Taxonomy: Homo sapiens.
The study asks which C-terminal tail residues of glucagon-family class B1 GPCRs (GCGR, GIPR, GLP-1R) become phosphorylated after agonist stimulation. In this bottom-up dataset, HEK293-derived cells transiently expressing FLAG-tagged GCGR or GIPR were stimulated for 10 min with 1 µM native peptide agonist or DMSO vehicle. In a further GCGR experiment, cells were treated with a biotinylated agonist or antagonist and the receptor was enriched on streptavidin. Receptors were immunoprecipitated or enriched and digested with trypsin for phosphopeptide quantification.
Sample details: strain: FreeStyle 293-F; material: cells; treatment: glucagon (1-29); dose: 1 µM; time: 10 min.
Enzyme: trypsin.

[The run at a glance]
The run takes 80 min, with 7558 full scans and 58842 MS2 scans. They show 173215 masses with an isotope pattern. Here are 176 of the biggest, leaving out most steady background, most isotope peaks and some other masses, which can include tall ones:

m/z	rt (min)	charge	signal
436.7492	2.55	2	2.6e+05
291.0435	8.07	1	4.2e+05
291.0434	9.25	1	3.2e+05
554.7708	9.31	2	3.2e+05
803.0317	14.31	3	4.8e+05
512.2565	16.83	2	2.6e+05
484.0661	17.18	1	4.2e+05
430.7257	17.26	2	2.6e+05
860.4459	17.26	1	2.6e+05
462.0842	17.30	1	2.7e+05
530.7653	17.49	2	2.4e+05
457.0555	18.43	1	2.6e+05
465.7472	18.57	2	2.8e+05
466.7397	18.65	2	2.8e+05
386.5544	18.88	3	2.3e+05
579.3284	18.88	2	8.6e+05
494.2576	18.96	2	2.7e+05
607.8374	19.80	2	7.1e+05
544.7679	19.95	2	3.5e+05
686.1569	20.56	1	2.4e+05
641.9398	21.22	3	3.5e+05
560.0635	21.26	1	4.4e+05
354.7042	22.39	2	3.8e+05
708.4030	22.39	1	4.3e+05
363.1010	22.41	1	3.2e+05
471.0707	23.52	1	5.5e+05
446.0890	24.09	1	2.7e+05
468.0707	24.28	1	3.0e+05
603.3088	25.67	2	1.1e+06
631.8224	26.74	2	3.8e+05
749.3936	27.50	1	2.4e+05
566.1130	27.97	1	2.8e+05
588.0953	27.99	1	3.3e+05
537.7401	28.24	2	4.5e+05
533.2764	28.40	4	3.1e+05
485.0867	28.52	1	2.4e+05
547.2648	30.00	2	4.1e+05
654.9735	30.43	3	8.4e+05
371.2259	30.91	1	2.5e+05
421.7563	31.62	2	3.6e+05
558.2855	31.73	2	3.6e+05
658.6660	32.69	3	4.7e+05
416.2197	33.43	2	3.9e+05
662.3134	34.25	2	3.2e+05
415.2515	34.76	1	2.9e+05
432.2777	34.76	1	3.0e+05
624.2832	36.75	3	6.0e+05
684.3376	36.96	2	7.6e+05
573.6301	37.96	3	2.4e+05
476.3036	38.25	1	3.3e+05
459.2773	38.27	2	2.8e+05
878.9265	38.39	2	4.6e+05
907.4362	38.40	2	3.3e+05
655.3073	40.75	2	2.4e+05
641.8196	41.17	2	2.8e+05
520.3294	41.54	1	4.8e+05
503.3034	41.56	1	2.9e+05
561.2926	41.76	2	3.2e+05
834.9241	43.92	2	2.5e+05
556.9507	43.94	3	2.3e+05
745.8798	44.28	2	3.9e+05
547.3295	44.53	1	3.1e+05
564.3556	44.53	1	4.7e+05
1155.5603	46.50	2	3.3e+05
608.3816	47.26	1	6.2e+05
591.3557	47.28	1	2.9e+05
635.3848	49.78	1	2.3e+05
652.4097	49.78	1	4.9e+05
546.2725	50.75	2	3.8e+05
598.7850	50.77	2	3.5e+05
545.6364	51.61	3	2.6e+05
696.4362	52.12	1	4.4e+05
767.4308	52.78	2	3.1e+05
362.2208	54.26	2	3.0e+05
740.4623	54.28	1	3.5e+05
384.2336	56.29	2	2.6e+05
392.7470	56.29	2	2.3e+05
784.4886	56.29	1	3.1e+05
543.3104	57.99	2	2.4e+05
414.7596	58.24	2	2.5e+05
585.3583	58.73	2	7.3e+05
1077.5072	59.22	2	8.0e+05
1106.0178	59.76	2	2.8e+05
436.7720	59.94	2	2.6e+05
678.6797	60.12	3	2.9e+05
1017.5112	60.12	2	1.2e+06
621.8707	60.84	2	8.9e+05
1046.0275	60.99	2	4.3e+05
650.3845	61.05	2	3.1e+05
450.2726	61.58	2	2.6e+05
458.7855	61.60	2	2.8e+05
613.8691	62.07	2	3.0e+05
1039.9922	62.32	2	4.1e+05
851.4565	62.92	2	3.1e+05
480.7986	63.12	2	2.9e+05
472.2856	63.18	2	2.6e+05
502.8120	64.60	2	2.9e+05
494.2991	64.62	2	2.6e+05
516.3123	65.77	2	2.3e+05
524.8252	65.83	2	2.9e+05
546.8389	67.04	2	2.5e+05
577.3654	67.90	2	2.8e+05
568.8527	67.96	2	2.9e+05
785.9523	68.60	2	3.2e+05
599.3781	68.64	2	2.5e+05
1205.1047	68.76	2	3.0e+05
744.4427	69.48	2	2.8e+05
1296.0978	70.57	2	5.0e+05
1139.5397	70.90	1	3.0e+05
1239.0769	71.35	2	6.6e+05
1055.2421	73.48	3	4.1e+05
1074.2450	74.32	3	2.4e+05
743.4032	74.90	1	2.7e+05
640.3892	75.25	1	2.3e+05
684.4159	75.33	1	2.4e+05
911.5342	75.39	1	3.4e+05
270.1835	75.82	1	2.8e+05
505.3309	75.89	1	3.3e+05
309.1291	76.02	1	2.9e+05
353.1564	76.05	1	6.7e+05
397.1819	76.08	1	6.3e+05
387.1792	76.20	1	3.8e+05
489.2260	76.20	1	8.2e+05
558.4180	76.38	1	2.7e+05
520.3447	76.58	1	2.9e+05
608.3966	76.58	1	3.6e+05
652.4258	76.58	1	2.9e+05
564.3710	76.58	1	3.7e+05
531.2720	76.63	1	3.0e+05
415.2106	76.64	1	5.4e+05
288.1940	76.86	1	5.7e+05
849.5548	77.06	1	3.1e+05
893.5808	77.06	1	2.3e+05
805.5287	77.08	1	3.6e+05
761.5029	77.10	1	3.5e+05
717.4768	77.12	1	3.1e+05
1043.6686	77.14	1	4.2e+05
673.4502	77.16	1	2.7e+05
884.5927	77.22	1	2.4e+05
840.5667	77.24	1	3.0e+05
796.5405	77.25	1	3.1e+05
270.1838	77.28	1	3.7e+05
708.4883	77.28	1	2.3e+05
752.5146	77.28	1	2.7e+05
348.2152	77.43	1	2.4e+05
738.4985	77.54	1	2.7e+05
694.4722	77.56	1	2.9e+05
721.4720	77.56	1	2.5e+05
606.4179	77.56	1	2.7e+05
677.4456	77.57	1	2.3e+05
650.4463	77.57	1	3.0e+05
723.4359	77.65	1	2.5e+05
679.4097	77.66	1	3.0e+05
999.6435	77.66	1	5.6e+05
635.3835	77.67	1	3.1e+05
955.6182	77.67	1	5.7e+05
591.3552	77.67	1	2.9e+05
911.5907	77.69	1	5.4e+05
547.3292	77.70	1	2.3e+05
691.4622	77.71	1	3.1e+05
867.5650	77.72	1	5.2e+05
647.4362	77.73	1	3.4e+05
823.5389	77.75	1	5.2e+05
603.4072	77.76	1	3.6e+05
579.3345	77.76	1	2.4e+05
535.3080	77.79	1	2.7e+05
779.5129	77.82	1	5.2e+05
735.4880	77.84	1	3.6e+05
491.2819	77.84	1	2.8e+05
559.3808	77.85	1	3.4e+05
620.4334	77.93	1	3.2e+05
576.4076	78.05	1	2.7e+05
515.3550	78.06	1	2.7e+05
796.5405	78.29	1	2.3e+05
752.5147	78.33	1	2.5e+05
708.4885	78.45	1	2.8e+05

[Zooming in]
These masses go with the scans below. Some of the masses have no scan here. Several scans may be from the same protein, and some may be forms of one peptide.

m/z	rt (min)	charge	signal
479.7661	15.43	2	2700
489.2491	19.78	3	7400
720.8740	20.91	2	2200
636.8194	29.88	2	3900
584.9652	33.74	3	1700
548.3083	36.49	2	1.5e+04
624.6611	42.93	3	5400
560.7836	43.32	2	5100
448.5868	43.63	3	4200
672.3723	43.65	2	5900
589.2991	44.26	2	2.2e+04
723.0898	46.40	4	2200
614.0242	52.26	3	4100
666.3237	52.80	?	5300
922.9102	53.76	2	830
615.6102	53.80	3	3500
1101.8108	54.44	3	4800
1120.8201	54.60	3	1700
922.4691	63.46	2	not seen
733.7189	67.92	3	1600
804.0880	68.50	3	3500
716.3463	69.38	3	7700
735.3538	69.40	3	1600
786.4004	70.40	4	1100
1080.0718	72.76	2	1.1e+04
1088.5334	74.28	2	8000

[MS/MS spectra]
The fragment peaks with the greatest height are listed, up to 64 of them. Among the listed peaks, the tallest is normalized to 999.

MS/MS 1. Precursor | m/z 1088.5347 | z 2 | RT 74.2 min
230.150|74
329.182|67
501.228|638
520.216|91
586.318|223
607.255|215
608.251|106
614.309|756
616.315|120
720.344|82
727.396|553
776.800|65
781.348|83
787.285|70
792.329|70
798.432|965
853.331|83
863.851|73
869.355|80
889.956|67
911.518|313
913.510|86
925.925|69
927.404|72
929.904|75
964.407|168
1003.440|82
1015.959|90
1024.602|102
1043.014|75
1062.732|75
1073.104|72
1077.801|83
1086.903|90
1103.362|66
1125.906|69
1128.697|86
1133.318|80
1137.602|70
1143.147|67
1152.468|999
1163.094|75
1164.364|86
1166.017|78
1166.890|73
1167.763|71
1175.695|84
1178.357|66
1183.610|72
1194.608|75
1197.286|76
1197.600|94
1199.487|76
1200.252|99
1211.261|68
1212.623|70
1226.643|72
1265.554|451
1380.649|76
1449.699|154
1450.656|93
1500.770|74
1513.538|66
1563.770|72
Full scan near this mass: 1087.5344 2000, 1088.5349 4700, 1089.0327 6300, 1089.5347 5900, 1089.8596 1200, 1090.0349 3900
First choice: [Carbamidomethyl]-SLQDIIAILGMDELSEEDK
Certainty: 0.90
What each peak is:
230.150,a2
501.228,b4
586.318,a5
607.255,y5
614.309,b5
720.344,y6
727.396,b6
798.432,b7
911.518,b8
964.407,y8
1024.602,b9
1152.468,y10
1265.554,y11

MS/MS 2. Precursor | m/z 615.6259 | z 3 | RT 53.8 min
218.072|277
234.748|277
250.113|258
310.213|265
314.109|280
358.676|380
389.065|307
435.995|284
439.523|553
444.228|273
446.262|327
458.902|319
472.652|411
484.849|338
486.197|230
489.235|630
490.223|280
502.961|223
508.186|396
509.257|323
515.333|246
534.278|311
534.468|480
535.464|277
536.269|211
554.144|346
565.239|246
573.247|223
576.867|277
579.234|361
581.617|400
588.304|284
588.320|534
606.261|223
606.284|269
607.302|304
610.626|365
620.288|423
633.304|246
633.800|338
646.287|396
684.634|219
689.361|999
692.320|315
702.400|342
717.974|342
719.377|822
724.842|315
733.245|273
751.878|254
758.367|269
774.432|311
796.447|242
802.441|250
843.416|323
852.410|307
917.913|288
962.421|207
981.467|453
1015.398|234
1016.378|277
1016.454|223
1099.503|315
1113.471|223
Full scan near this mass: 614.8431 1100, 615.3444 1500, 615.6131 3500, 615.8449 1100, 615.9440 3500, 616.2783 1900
First choice: C[Carbamidomethyl]GILHPGEDFLC[Carbamidomethyl]LEGK
Certainty: 0.90
What each peak is:
444.228,b4
446.262,y4
490.223,b9++
606.284,y5
620.288,b11++
692.320,y12-H2O++
719.377,y6
981.467,y8

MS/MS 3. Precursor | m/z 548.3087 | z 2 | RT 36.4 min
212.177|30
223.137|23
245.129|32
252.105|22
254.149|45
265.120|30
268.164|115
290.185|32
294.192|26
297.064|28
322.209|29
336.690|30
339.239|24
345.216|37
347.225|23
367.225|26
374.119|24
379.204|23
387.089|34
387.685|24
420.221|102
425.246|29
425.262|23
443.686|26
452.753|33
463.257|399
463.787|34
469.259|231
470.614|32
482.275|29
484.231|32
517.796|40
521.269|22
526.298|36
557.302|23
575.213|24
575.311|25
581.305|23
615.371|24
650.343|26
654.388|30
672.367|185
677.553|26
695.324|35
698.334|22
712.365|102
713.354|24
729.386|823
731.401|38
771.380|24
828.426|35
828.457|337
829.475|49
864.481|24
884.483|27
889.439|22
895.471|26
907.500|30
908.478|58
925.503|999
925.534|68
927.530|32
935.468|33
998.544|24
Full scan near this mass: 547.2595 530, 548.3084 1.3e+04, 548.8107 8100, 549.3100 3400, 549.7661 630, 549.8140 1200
First choice: [Carbamidomethyl]-IPVGPETLGR
Certainty: 0.85
Close rivals: something else - 0.15
What each peak is:
254.149,PVG internal
268.164,b2
336.690,y6++
339.239,a3
463.257,y9++
557.302,y5-H2O
575.311,y5
650.343,b6
672.367,y6
712.365,y7-NH3
729.386,y7
828.457,y8
864.481,b8
907.500,y9-H2O
908.478,y9-NH3
925.503,y9

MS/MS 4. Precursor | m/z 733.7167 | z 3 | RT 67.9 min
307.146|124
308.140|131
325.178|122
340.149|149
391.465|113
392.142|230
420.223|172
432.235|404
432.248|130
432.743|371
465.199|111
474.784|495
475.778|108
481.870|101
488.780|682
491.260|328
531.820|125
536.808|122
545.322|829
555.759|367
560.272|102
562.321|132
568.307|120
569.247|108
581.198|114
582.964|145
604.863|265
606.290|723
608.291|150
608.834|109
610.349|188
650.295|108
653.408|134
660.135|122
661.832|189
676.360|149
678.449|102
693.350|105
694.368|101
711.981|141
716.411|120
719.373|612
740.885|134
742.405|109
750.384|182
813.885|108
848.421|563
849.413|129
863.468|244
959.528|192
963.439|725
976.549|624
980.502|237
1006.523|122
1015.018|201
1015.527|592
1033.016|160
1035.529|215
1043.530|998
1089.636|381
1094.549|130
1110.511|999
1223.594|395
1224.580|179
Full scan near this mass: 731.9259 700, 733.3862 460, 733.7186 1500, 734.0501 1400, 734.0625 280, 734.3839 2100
First choice: LGANSGLHIIIFDEIDAIC[Carbamidomethyl]K
Certainty: 0.99
What each peak is:
307.146,y2
392.142,FDE internal
420.223,y3
432.235,b9++
488.780,b10++
491.260,y4
536.808,b11-NH3++
545.322,b11++
555.759,y9++
606.290,y5
610.349,b12-NH3++
676.360,b13++
719.373,y6
740.885,b14++
750.384,b8
848.421,y7
863.468,b9
959.528,b10-NH3
963.439,y8
976.549,b10
1015.018,y18++
1043.530,y19++
1089.636,b11
1110.511,y9
1223.594,y10

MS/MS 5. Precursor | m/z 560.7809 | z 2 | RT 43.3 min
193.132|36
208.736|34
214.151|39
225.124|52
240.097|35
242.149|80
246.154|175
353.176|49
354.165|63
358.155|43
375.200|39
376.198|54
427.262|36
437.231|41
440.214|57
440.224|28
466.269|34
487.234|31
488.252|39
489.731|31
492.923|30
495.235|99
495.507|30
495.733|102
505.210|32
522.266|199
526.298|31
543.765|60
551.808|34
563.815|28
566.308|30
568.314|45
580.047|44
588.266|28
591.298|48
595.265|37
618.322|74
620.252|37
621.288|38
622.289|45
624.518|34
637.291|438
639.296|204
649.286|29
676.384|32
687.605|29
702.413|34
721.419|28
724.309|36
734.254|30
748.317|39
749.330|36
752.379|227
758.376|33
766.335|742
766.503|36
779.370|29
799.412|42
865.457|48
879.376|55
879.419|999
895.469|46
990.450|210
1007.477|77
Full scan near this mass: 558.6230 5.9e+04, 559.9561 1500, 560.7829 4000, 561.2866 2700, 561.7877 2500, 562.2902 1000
First choice: LQIEDFEAR
Certainty: 0.99
What each peak is:
214.151,a2
225.124,b2-NH3
242.149,b2
246.154,y2
375.200,y3
440.214,y7++
466.269,b4-H2O
495.235,y8-H2O++
495.733,y8-NH3++
522.266,y4
637.291,y5
748.317,y6-H2O
766.335,y6
879.419,y7
990.450,y8-NH3
1007.477,y8

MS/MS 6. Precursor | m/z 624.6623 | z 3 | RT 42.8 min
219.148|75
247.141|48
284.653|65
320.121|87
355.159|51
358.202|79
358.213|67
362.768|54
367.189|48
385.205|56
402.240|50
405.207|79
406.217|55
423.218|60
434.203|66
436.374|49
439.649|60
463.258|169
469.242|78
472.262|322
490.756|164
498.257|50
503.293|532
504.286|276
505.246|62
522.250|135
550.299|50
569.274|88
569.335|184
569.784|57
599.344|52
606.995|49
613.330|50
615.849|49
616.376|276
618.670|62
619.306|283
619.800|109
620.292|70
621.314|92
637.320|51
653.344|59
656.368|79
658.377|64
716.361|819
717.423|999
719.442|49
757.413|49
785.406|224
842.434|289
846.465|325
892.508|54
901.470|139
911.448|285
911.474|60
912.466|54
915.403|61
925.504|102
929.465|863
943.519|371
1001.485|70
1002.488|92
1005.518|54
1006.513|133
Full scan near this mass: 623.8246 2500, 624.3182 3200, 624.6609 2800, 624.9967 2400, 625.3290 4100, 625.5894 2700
First choice: [Carbamidomethyl]-LRLESEGSPETLTNLR
Certainty: 0.50
Close rivals: LRLE[Carbamidomethyl]SEGSPETLTNLR - 0.05; something else - 0.45
What each peak is (top candidate):
463.258,y8-H2O++
472.262,y8++
503.293,y4
505.246,b9-NH3++
569.274,b10-H2O++
569.335,b4
599.344,y5-NH3
616.376,y5
619.800,b11-H2O++
620.292,b11-NH3++
656.368,b5
717.423,y6
757.413,a6
785.406,b6
842.434,b7
846.465,y7
901.470,a8
911.448,b8-H2O
925.504,y8-H2O
929.465,b8
943.519,y8

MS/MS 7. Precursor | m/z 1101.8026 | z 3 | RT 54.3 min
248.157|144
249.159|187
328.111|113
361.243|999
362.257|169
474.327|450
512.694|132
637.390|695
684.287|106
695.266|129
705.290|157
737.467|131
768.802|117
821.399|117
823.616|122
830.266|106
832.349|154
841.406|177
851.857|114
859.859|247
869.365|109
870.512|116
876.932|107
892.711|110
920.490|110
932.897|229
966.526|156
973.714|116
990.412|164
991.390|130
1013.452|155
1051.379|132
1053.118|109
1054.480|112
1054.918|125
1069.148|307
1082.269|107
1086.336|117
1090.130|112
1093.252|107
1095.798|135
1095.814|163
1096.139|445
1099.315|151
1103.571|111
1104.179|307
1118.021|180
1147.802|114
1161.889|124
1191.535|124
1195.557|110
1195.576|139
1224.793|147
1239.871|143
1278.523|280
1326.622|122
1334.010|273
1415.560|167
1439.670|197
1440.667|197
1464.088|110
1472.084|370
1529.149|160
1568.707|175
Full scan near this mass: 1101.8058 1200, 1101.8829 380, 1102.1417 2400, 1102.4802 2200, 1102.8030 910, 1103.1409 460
First choice: RQDEDYDEQVEESLQDEDDNDVYILTK
Certainty: 0.90
What each peak is:
248.157,y2
361.243,y3
474.327,y4
637.390,y5
695.266,b11-H2O++
768.802,b12++
859.859,b14-H2O++
932.897,b15++
990.412,b16++
1013.452,y17++
1051.379,b8
1054.480,y18-NH3++
1054.918,b17++
1095.814,prec-H2O+++
1096.139,prec-NH3+++
1118.021,y19-H2O++
1191.535,y20++
1195.576,y10
1278.523,b10
1334.010,b22++
1415.560,b23++
1439.670,y12
1440.667,y12 isotope
1472.084,b24++

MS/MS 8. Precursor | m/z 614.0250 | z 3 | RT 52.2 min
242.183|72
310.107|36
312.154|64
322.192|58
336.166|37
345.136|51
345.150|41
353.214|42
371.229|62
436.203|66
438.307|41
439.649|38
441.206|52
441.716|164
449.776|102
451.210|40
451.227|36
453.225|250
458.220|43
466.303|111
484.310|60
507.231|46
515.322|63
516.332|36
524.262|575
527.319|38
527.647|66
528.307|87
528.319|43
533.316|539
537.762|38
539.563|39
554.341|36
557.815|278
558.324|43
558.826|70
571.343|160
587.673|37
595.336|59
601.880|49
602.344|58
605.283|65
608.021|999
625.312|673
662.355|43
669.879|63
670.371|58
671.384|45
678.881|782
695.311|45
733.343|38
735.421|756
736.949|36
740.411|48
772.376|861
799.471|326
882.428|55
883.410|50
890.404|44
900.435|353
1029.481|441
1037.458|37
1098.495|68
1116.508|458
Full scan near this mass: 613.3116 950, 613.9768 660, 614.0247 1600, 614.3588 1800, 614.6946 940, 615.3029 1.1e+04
First choice: EIKIEISELNRVIQR
Certainty: 0.99
What each peak is:
353.214,b3-H2O
371.229,b3
449.776,y7++
466.303,b4-H2O
484.310,b4
515.322,y4
528.307,b9++
533.316,y13+++
557.815,y9++
595.336,b5-H2O
608.021,prec-H2O+++
669.879,y11-H2O++
670.371,y11-NH3++
678.881,y11++
735.421,y12++
799.471,y13++

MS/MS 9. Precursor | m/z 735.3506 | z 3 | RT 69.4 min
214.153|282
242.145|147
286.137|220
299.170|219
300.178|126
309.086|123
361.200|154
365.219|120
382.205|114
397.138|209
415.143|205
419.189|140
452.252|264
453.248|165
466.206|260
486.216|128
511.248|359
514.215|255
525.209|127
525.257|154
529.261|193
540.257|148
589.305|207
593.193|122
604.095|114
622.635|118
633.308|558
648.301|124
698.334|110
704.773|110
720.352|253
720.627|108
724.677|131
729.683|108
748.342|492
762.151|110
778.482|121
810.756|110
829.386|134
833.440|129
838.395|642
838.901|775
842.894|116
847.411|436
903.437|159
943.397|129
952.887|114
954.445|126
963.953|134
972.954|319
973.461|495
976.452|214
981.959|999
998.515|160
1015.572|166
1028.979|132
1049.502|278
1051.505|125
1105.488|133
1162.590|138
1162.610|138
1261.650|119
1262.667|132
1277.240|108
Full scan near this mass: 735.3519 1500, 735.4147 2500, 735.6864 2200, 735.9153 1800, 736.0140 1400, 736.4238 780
First choice: [Carbamidomethyl]-AIGTEPDSDVLSEIMHSFAK
Certainty: 0.70
Close rivals: something else - 0.30
What each peak is:
214.153,a2
299.170,b3
365.219,y3
382.205,b4-H2O
415.143,PDSD internal
452.252,y4
511.248,b5-H2O
514.215,PDSDV internal
525.257,y9++
529.261,b5
589.305,y5
720.352,y6
729.683,prec-NH3+++
829.386,y15-H2O++
833.440,y7
838.395,y15++
838.901,y15++ isotope
943.397,b9
972.954,y18-H2O++
973.461,y18-NH3++
981.959,y18++
1049.502,y9
1162.590,y10
1261.650,y11

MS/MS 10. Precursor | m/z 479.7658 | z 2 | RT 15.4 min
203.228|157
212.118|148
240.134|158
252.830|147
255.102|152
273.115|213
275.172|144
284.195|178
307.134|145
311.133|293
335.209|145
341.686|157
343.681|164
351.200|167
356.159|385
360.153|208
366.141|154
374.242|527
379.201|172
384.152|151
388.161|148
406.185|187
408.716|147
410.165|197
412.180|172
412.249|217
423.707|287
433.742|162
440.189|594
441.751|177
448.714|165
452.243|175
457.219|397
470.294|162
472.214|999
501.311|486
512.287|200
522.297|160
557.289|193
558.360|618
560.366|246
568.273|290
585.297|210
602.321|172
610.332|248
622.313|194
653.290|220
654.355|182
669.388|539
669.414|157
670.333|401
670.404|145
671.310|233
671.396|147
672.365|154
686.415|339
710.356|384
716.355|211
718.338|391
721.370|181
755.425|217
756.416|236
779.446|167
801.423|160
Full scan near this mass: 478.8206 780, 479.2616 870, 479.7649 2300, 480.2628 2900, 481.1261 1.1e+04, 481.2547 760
First choice: [Carbamidomethyl]-SQQALVQK
Certainty: 0.50
Close rivals: something else - 0.50
What each peak is:
273.115,b2
275.172,y2
284.195,ALV internal
374.242,y3
384.152,b3-NH3
470.294,y4-NH3
472.214,b4
558.360,y5
568.273,b5-NH3
585.297,b5
669.388,y6-NH3
686.415,y6

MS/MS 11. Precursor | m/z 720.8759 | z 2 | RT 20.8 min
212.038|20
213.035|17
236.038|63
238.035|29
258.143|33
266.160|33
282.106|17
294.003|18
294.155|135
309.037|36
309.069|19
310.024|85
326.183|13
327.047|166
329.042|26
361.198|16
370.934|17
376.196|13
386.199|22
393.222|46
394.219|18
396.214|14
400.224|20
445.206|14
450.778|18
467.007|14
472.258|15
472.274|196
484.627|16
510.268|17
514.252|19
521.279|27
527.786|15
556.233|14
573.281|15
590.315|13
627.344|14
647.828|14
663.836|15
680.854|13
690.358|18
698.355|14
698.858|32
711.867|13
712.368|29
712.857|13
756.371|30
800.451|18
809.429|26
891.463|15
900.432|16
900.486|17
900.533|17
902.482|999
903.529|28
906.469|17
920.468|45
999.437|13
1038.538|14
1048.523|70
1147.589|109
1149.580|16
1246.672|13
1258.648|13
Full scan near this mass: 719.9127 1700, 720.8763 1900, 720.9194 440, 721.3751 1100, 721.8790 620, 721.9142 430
First choice: [Carbamidomethyl]-HVVQSISTQQEK
Certainty: 0.65
Close rivals: H[Carbamidomethyl]VVQSISTQQEK - 0.20
What each peak is (top candidate):
258.143,y2-H2O
266.160,a2
294.155,b2
361.198,b6++
386.199,y3-H2O
393.222,b3
510.268,b9-H2O++
514.252,y4-H2O
521.279,b4
647.828,b11++
711.867,prec-H2O++
712.368,prec-NH3++
891.463,b8-H2O
920.468,y8
1048.523,y9
1147.589,y10
1246.672,y11

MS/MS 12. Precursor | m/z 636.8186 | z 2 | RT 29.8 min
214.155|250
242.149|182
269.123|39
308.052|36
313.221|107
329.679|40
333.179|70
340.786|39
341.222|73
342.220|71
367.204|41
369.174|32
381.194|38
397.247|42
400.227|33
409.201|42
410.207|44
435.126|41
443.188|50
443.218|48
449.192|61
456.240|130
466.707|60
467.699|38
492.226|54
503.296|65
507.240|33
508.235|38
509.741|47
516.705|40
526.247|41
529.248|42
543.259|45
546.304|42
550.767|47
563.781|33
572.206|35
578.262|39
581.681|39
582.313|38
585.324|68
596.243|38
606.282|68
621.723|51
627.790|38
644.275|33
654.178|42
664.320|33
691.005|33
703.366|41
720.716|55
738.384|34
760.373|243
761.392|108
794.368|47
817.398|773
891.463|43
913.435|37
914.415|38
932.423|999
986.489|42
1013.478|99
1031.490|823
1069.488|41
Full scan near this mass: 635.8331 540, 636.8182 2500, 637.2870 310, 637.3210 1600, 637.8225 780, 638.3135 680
First choice: [Carbamidomethyl]-ALVDGPC[Carbamidomethyl]TQVR
Certainty: 0.70
Close rivals: something else - 0.30
What each peak is:
214.155,a2
242.149,b2
313.221,a3
341.222,b3
369.174,VDGP internal
409.201,y7++
456.240,b4
466.707,y8++
503.296,y4
507.240,y9-H2O++
563.781,y10-H2O++
760.373,y6
817.398,y7
914.415,y8-H2O
932.423,y8
1013.478,y9-H2O
1031.490,y9

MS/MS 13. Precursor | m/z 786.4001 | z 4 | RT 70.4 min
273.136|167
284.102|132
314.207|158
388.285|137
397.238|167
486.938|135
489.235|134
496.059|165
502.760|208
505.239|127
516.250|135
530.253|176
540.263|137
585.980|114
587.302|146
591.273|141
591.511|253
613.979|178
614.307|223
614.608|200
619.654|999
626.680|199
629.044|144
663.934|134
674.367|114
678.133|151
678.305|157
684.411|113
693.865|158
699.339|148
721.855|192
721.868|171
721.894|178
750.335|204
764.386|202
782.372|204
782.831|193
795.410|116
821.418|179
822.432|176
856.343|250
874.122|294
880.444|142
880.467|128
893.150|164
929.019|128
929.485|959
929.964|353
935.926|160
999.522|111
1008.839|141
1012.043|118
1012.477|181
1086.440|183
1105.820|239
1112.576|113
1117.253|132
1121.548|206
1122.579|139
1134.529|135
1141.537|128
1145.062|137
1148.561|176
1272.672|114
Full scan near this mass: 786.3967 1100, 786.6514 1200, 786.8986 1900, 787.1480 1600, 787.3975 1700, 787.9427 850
First choice: not identified

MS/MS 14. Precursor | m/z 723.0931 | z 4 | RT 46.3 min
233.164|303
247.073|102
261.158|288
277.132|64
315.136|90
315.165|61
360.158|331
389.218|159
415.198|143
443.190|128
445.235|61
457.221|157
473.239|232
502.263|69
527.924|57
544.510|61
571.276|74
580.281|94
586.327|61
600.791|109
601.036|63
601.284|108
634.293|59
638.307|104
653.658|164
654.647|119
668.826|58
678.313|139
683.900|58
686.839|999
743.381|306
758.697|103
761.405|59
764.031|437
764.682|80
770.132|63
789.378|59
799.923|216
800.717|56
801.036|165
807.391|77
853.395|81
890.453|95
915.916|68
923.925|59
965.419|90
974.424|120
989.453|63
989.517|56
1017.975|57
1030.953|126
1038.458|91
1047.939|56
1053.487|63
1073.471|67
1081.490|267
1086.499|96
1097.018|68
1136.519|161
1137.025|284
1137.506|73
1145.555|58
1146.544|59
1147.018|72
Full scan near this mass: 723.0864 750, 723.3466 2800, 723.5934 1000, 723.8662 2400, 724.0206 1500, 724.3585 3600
First choice: not identified

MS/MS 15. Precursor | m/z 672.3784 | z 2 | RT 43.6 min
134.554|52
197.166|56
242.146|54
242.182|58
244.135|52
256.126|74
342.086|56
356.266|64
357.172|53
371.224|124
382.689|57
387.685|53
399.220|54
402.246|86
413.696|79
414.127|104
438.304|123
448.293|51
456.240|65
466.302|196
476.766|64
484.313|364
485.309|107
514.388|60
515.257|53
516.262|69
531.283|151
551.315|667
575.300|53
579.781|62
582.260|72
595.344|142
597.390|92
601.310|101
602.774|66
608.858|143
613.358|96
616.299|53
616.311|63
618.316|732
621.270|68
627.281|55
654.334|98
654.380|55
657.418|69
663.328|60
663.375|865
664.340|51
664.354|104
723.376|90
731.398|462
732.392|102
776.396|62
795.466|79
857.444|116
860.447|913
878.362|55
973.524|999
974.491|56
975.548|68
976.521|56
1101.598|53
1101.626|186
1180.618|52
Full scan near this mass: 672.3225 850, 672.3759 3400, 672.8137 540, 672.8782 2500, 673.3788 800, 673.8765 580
Relative to scan 8, the neutral mass is about 496.31 Da lighter. Shared peaks include that scan's b3 and b4. Moved by the same mass, divided by the ion's charge: that scan's y13++ to 551.315 (y9++ here).
First choice: EIKIEISELNR
Certainty: 0.99
What each peak is:
371.224,b3
402.246,y3
466.302,b4-H2O
484.313,b4
531.283,y4
551.315,y9++
595.344,b5-H2O
613.358,b5
618.316,y5
663.375,prec-H2O++
731.398,y6
795.466,b7-H2O
860.447,y7
973.524,y8
1101.626,y9

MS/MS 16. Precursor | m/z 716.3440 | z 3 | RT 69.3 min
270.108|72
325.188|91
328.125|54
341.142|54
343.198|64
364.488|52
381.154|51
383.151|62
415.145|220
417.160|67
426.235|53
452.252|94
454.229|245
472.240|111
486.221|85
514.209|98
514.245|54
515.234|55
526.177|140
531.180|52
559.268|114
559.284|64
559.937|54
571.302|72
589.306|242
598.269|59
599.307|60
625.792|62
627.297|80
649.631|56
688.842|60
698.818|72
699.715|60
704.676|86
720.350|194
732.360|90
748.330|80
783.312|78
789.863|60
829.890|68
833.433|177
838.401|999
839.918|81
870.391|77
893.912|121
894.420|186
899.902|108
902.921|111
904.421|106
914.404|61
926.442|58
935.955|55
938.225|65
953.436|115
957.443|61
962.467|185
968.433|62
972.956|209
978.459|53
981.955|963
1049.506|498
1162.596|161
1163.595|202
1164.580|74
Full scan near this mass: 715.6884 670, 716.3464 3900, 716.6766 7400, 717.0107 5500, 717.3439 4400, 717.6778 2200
First choice: AIGTEPDSDVLSEIMHSFAK
Certainty: 0.99
What each peak is:
325.188,b4-H2O
343.198,b4
415.145,PDSD internal
417.160,DSDV internal
452.252,y4
454.229,b5-H2O
472.240,b5
514.209,PDSDV internal
571.302,y5-H2O
589.306,y5
627.297,PDSDVL internal
688.842,y12++
720.350,y6
732.360,y13++
789.863,y14++
829.890,y15-NH3++
833.433,y7
838.401,y15++
893.912,y16-H2O++
894.420,y16-NH3++
902.921,y16++
953.436,y17++
962.467,y8
972.956,y18-H2O++
981.955,y18++
1049.506,y9
1162.596,y10
1163.595,y10 isotope

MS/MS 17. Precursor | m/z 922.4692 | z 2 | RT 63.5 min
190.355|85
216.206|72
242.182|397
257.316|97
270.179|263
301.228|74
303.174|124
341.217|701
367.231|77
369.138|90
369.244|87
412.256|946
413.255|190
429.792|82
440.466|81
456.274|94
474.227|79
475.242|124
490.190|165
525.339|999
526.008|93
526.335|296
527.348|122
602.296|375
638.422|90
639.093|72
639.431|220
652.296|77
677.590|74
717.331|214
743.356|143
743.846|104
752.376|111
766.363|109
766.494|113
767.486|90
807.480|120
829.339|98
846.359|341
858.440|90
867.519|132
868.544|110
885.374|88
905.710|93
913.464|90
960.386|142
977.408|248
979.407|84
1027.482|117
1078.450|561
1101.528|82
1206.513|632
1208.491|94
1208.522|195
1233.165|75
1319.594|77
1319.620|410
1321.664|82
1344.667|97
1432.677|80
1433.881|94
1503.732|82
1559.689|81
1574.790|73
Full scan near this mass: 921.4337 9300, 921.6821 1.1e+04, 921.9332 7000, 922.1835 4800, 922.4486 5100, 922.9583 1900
First choice: [Carbamidomethyl]-VIAALLQTMEDQGNQR
Certainty: 0.75
Close rivals: something else - 0.25
What each peak is:
242.182,a2
270.179,b2
303.174,y2
341.217,b3
412.256,b4
525.339,b5
602.296,y5
638.422,b6
717.331,y6
743.356,y13-H2O++
743.846,y13-NH3++
752.376,y13++
766.494,b7
829.339,y7-NH3
846.359,y7
867.519,b8
913.464,prec-H2O++
960.386,y8-NH3
977.408,y8
1078.450,y9
1206.513,y10
1319.594,y11
1432.677,y12
1503.732,y13
1574.790,y14

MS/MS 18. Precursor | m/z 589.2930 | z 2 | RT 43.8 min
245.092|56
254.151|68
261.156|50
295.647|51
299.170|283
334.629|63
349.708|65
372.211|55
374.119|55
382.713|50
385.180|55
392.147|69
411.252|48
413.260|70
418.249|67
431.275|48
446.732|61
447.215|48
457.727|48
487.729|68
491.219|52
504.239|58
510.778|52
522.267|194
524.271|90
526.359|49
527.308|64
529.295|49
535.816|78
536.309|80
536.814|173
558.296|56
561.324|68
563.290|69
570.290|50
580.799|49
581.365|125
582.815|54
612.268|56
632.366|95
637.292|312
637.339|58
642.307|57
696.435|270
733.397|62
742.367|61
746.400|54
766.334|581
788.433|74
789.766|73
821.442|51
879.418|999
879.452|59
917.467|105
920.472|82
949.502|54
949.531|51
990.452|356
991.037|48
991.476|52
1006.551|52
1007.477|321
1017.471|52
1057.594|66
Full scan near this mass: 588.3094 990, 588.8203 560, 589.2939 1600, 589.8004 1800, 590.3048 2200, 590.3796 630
Compared with scan 5, this peptide measures about 57.02 Da heavier. Shared peaks include that scan's y4, y5, y6, y7 and y8. Moved by the same mass: scan 5's b2 to 299.170.
First choice: [Carbamidomethyl]-LQIEDFEAR
Certainty: 0.85
Close rivals: something else - 0.15
What each peak is:
299.170,b2
504.239,y8++
522.267,y4
524.271,b4-NH3
637.292,y5
766.334,y6
879.418,y7
990.452,y8-NH3
1007.477,y8

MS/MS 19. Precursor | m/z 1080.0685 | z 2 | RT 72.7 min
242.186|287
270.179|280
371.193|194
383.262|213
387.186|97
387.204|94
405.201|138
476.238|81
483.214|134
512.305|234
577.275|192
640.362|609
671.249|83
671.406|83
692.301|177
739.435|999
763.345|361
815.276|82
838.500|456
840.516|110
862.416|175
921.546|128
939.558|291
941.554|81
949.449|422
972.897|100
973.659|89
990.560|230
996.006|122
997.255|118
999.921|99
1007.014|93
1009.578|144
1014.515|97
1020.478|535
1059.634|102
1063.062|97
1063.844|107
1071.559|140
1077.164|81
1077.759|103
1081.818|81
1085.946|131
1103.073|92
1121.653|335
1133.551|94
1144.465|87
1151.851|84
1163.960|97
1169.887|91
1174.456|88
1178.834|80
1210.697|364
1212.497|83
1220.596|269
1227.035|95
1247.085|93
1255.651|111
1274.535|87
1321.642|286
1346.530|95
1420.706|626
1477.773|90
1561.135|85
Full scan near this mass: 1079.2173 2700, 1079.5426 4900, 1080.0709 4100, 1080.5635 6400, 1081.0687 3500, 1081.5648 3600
First choice: [Carbamidomethyl]-LVLEQVVTSIASVADTAEEK
Certainty: 0.75
Close rivals: something else - 0.25
What each peak is:
242.186,a2
270.179,b2
371.193,LEQ internal
383.262,b3
387.186,y3-H2O
405.201,y3
476.238,y4
512.305,b4
577.275,y5
640.362,b5
692.301,y6
739.435,b6
763.345,y7
838.500,b7
862.416,y8
921.546,b8-H2O
939.558,b8
949.449,y9
1020.478,y10
1071.559,prec-NH3++
1121.653,b10-H2O
1133.551,y11
1210.697,b11
1220.596,y12
1321.642,y13
1420.706,y14

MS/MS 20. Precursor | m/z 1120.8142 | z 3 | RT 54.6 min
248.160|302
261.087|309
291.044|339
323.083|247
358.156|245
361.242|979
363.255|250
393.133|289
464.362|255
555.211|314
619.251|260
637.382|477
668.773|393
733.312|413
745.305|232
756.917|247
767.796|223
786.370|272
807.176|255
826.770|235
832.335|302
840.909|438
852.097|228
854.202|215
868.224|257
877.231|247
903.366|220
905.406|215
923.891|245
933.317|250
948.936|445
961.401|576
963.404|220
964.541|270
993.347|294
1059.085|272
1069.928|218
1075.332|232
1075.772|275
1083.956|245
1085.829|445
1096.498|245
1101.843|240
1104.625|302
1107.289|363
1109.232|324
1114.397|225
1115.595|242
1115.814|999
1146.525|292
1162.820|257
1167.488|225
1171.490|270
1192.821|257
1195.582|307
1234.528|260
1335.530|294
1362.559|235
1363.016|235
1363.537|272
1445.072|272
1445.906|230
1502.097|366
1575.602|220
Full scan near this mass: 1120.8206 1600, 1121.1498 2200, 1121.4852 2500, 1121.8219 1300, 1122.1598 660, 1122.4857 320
First choice: no peptide assigned

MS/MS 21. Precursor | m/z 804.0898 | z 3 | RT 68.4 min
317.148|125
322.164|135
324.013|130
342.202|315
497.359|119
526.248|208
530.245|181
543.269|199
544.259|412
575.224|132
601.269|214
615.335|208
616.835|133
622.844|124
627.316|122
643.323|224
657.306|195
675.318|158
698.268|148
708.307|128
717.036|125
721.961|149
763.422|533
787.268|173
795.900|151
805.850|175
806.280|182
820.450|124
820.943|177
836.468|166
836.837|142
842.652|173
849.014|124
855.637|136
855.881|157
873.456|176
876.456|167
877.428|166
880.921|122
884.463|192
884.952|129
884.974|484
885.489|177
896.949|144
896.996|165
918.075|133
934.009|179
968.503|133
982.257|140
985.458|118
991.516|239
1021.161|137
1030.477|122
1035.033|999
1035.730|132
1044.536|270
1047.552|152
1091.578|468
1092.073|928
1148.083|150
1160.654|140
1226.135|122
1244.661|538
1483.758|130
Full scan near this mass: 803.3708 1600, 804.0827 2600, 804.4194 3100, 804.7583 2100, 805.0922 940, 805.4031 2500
First choice: VELSDVQNPAISITENVLH[Carbamidomethyl]FK
Certainty: 0.30
Close rivals: VELSDVQNPAISITE[Carbamidomethyl]NVLHFK - 0.05; something else - 0.65
What each peak is (top candidate):
342.202,b3
526.248,b5-H2O
544.259,b5
615.335,a6
622.844,y10++
643.323,b6
763.422,y13++
820.450,y14++
884.463,y15++
934.009,y16++
991.516,y17++
1035.033,y18++
1044.536,y8
1091.578,y19++
1092.073,y19++ isotope
1244.661,y10

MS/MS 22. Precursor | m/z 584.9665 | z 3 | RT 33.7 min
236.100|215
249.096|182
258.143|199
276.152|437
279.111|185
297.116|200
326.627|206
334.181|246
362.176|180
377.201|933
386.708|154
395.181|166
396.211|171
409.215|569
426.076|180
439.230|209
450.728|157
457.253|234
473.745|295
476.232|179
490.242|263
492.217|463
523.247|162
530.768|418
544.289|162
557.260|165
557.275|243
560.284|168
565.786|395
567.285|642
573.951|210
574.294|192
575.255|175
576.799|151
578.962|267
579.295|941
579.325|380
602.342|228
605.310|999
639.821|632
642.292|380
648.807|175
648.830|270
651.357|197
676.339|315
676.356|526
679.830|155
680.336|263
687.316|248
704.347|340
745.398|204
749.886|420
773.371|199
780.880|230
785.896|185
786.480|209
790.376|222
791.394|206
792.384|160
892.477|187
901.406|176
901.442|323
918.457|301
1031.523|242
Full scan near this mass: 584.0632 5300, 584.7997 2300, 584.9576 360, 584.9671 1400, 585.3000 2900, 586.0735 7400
First choice: [Carbamidomethyl]-QASIQHIQNAIDTEK
Certainty: 0.70
Close rivals: something else - 0.30
What each peak is:
258.143,y2-H2O
276.152,y2
377.201,y3
409.215,b7-H2O++
439.230,b4-H2O
450.728,y8-H2O++
473.745,b8-NH3++
530.768,b9-NH3++
565.786,b10-H2O++
567.285,b5-H2O
578.962,prec-H2O+++
579.295,prec-NH3+++
605.310,y5
639.821,y11-H2O++
648.830,y11++
676.356,y6
679.830,b12-H2O++
680.336,b12-NH3++
704.347,b6-H2O
773.371,y7-NH3
790.376,y7
901.442,y8-NH3
918.457,y8
1031.523,y9

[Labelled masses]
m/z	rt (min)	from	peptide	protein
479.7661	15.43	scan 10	[Carbamidomethyl]-SQQALVQK (uncertain)	ATP5PB, if the peptide is right
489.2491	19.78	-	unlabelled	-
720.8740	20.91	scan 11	[Carbamidomethyl]-HVVQSISTQQEK (site uncertain)	ATP5PB
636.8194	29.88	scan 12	[Carbamidomethyl]-ALVDGPC[Carbamidomethyl]TQVR (uncertain)	RPL14, if the peptide is right
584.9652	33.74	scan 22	[Carbamidomethyl]-QASIQHIQNAIDTEK (uncertain)	ATP5PB, if the peptide is right
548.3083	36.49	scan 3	[Carbamidomethyl]-IPVGPETLGR	ATP5F1B
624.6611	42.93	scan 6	[Carbamidomethyl]-LRLESEGSPETLTNLR (uncertain)	HACD3, if the peptide is right
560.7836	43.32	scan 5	LQIEDFEAR	NDUFA13
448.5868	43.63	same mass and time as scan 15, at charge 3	EIKIEISELNR	KRT2 (or a close relative), a contaminant
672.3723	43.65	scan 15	EIKIEISELNR	KRT2 (or a close relative), a contaminant
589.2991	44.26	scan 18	[Carbamidomethyl]-LQIEDFEAR	NDUFA13
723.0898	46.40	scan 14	unlabelled	-
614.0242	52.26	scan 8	EIKIEISELNRVIQR	KRT2 (or a close relative), a contaminant
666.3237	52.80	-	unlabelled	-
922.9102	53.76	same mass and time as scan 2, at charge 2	C[Carbamidomethyl]GILHPGEDFLC[Carbamidomethyl]LEGK	ATP2B1 (or a close relative)
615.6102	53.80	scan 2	C[Carbamidomethyl]GILHPGEDFLC[Carbamidomethyl]LEGK	ATP2B1 (or a close relative)
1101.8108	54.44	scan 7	RQDEDYDEQVEESLQDEDDNDVYILTK	IPO5
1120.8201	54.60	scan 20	unlabelled	-
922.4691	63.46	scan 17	[Carbamidomethyl]-VIAALLQTMEDQGNQR (uncertain)	IPO5, if the peptide is right
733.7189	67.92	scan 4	LGANSGLHIIIFDEIDAIC[Carbamidomethyl]K	NSF
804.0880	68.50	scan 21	VELSDVQNPAISITENVLH[Carbamidomethyl]FK (only a guess)	HACD3, if the peptide is right
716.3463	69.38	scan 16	AIGTEPDSDVLSEIMHSFAK	IPO5
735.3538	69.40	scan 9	[Carbamidomethyl]-AIGTEPDSDVLSEIMHSFAK (uncertain)	IPO5, if the peptide is right
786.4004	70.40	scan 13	unlabelled	-
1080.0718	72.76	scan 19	[Carbamidomethyl]-LVLEQVVTSIASVADTAEEK (uncertain)	IPO5, if the peptide is right
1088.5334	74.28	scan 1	[Carbamidomethyl]-SLQDIIAILGMDELSEEDK	ATP5F1B

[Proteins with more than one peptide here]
- Scans 1 and 3: 2 peptides of ATP synthase F(1) complex subunit beta, mitochondrial (ATP5F1B, P06576). These scans cover residues 134-143 and 433-451 of its 529 residues.
- Scans 7 and 16: 2 peptides of Importin-5 (IPO5, O00410). These scans cover residues 756-775 and 815-841 of its 1097 residues. Scans 9, 17 and 19 may belong here too.
- Scans 8 and 15: 2 peptides of Keratin, type II cytoskeletal 2 epidermal (KRT2, P35908), a common contaminant. These scans cover residues 391-405 of its 639 residues.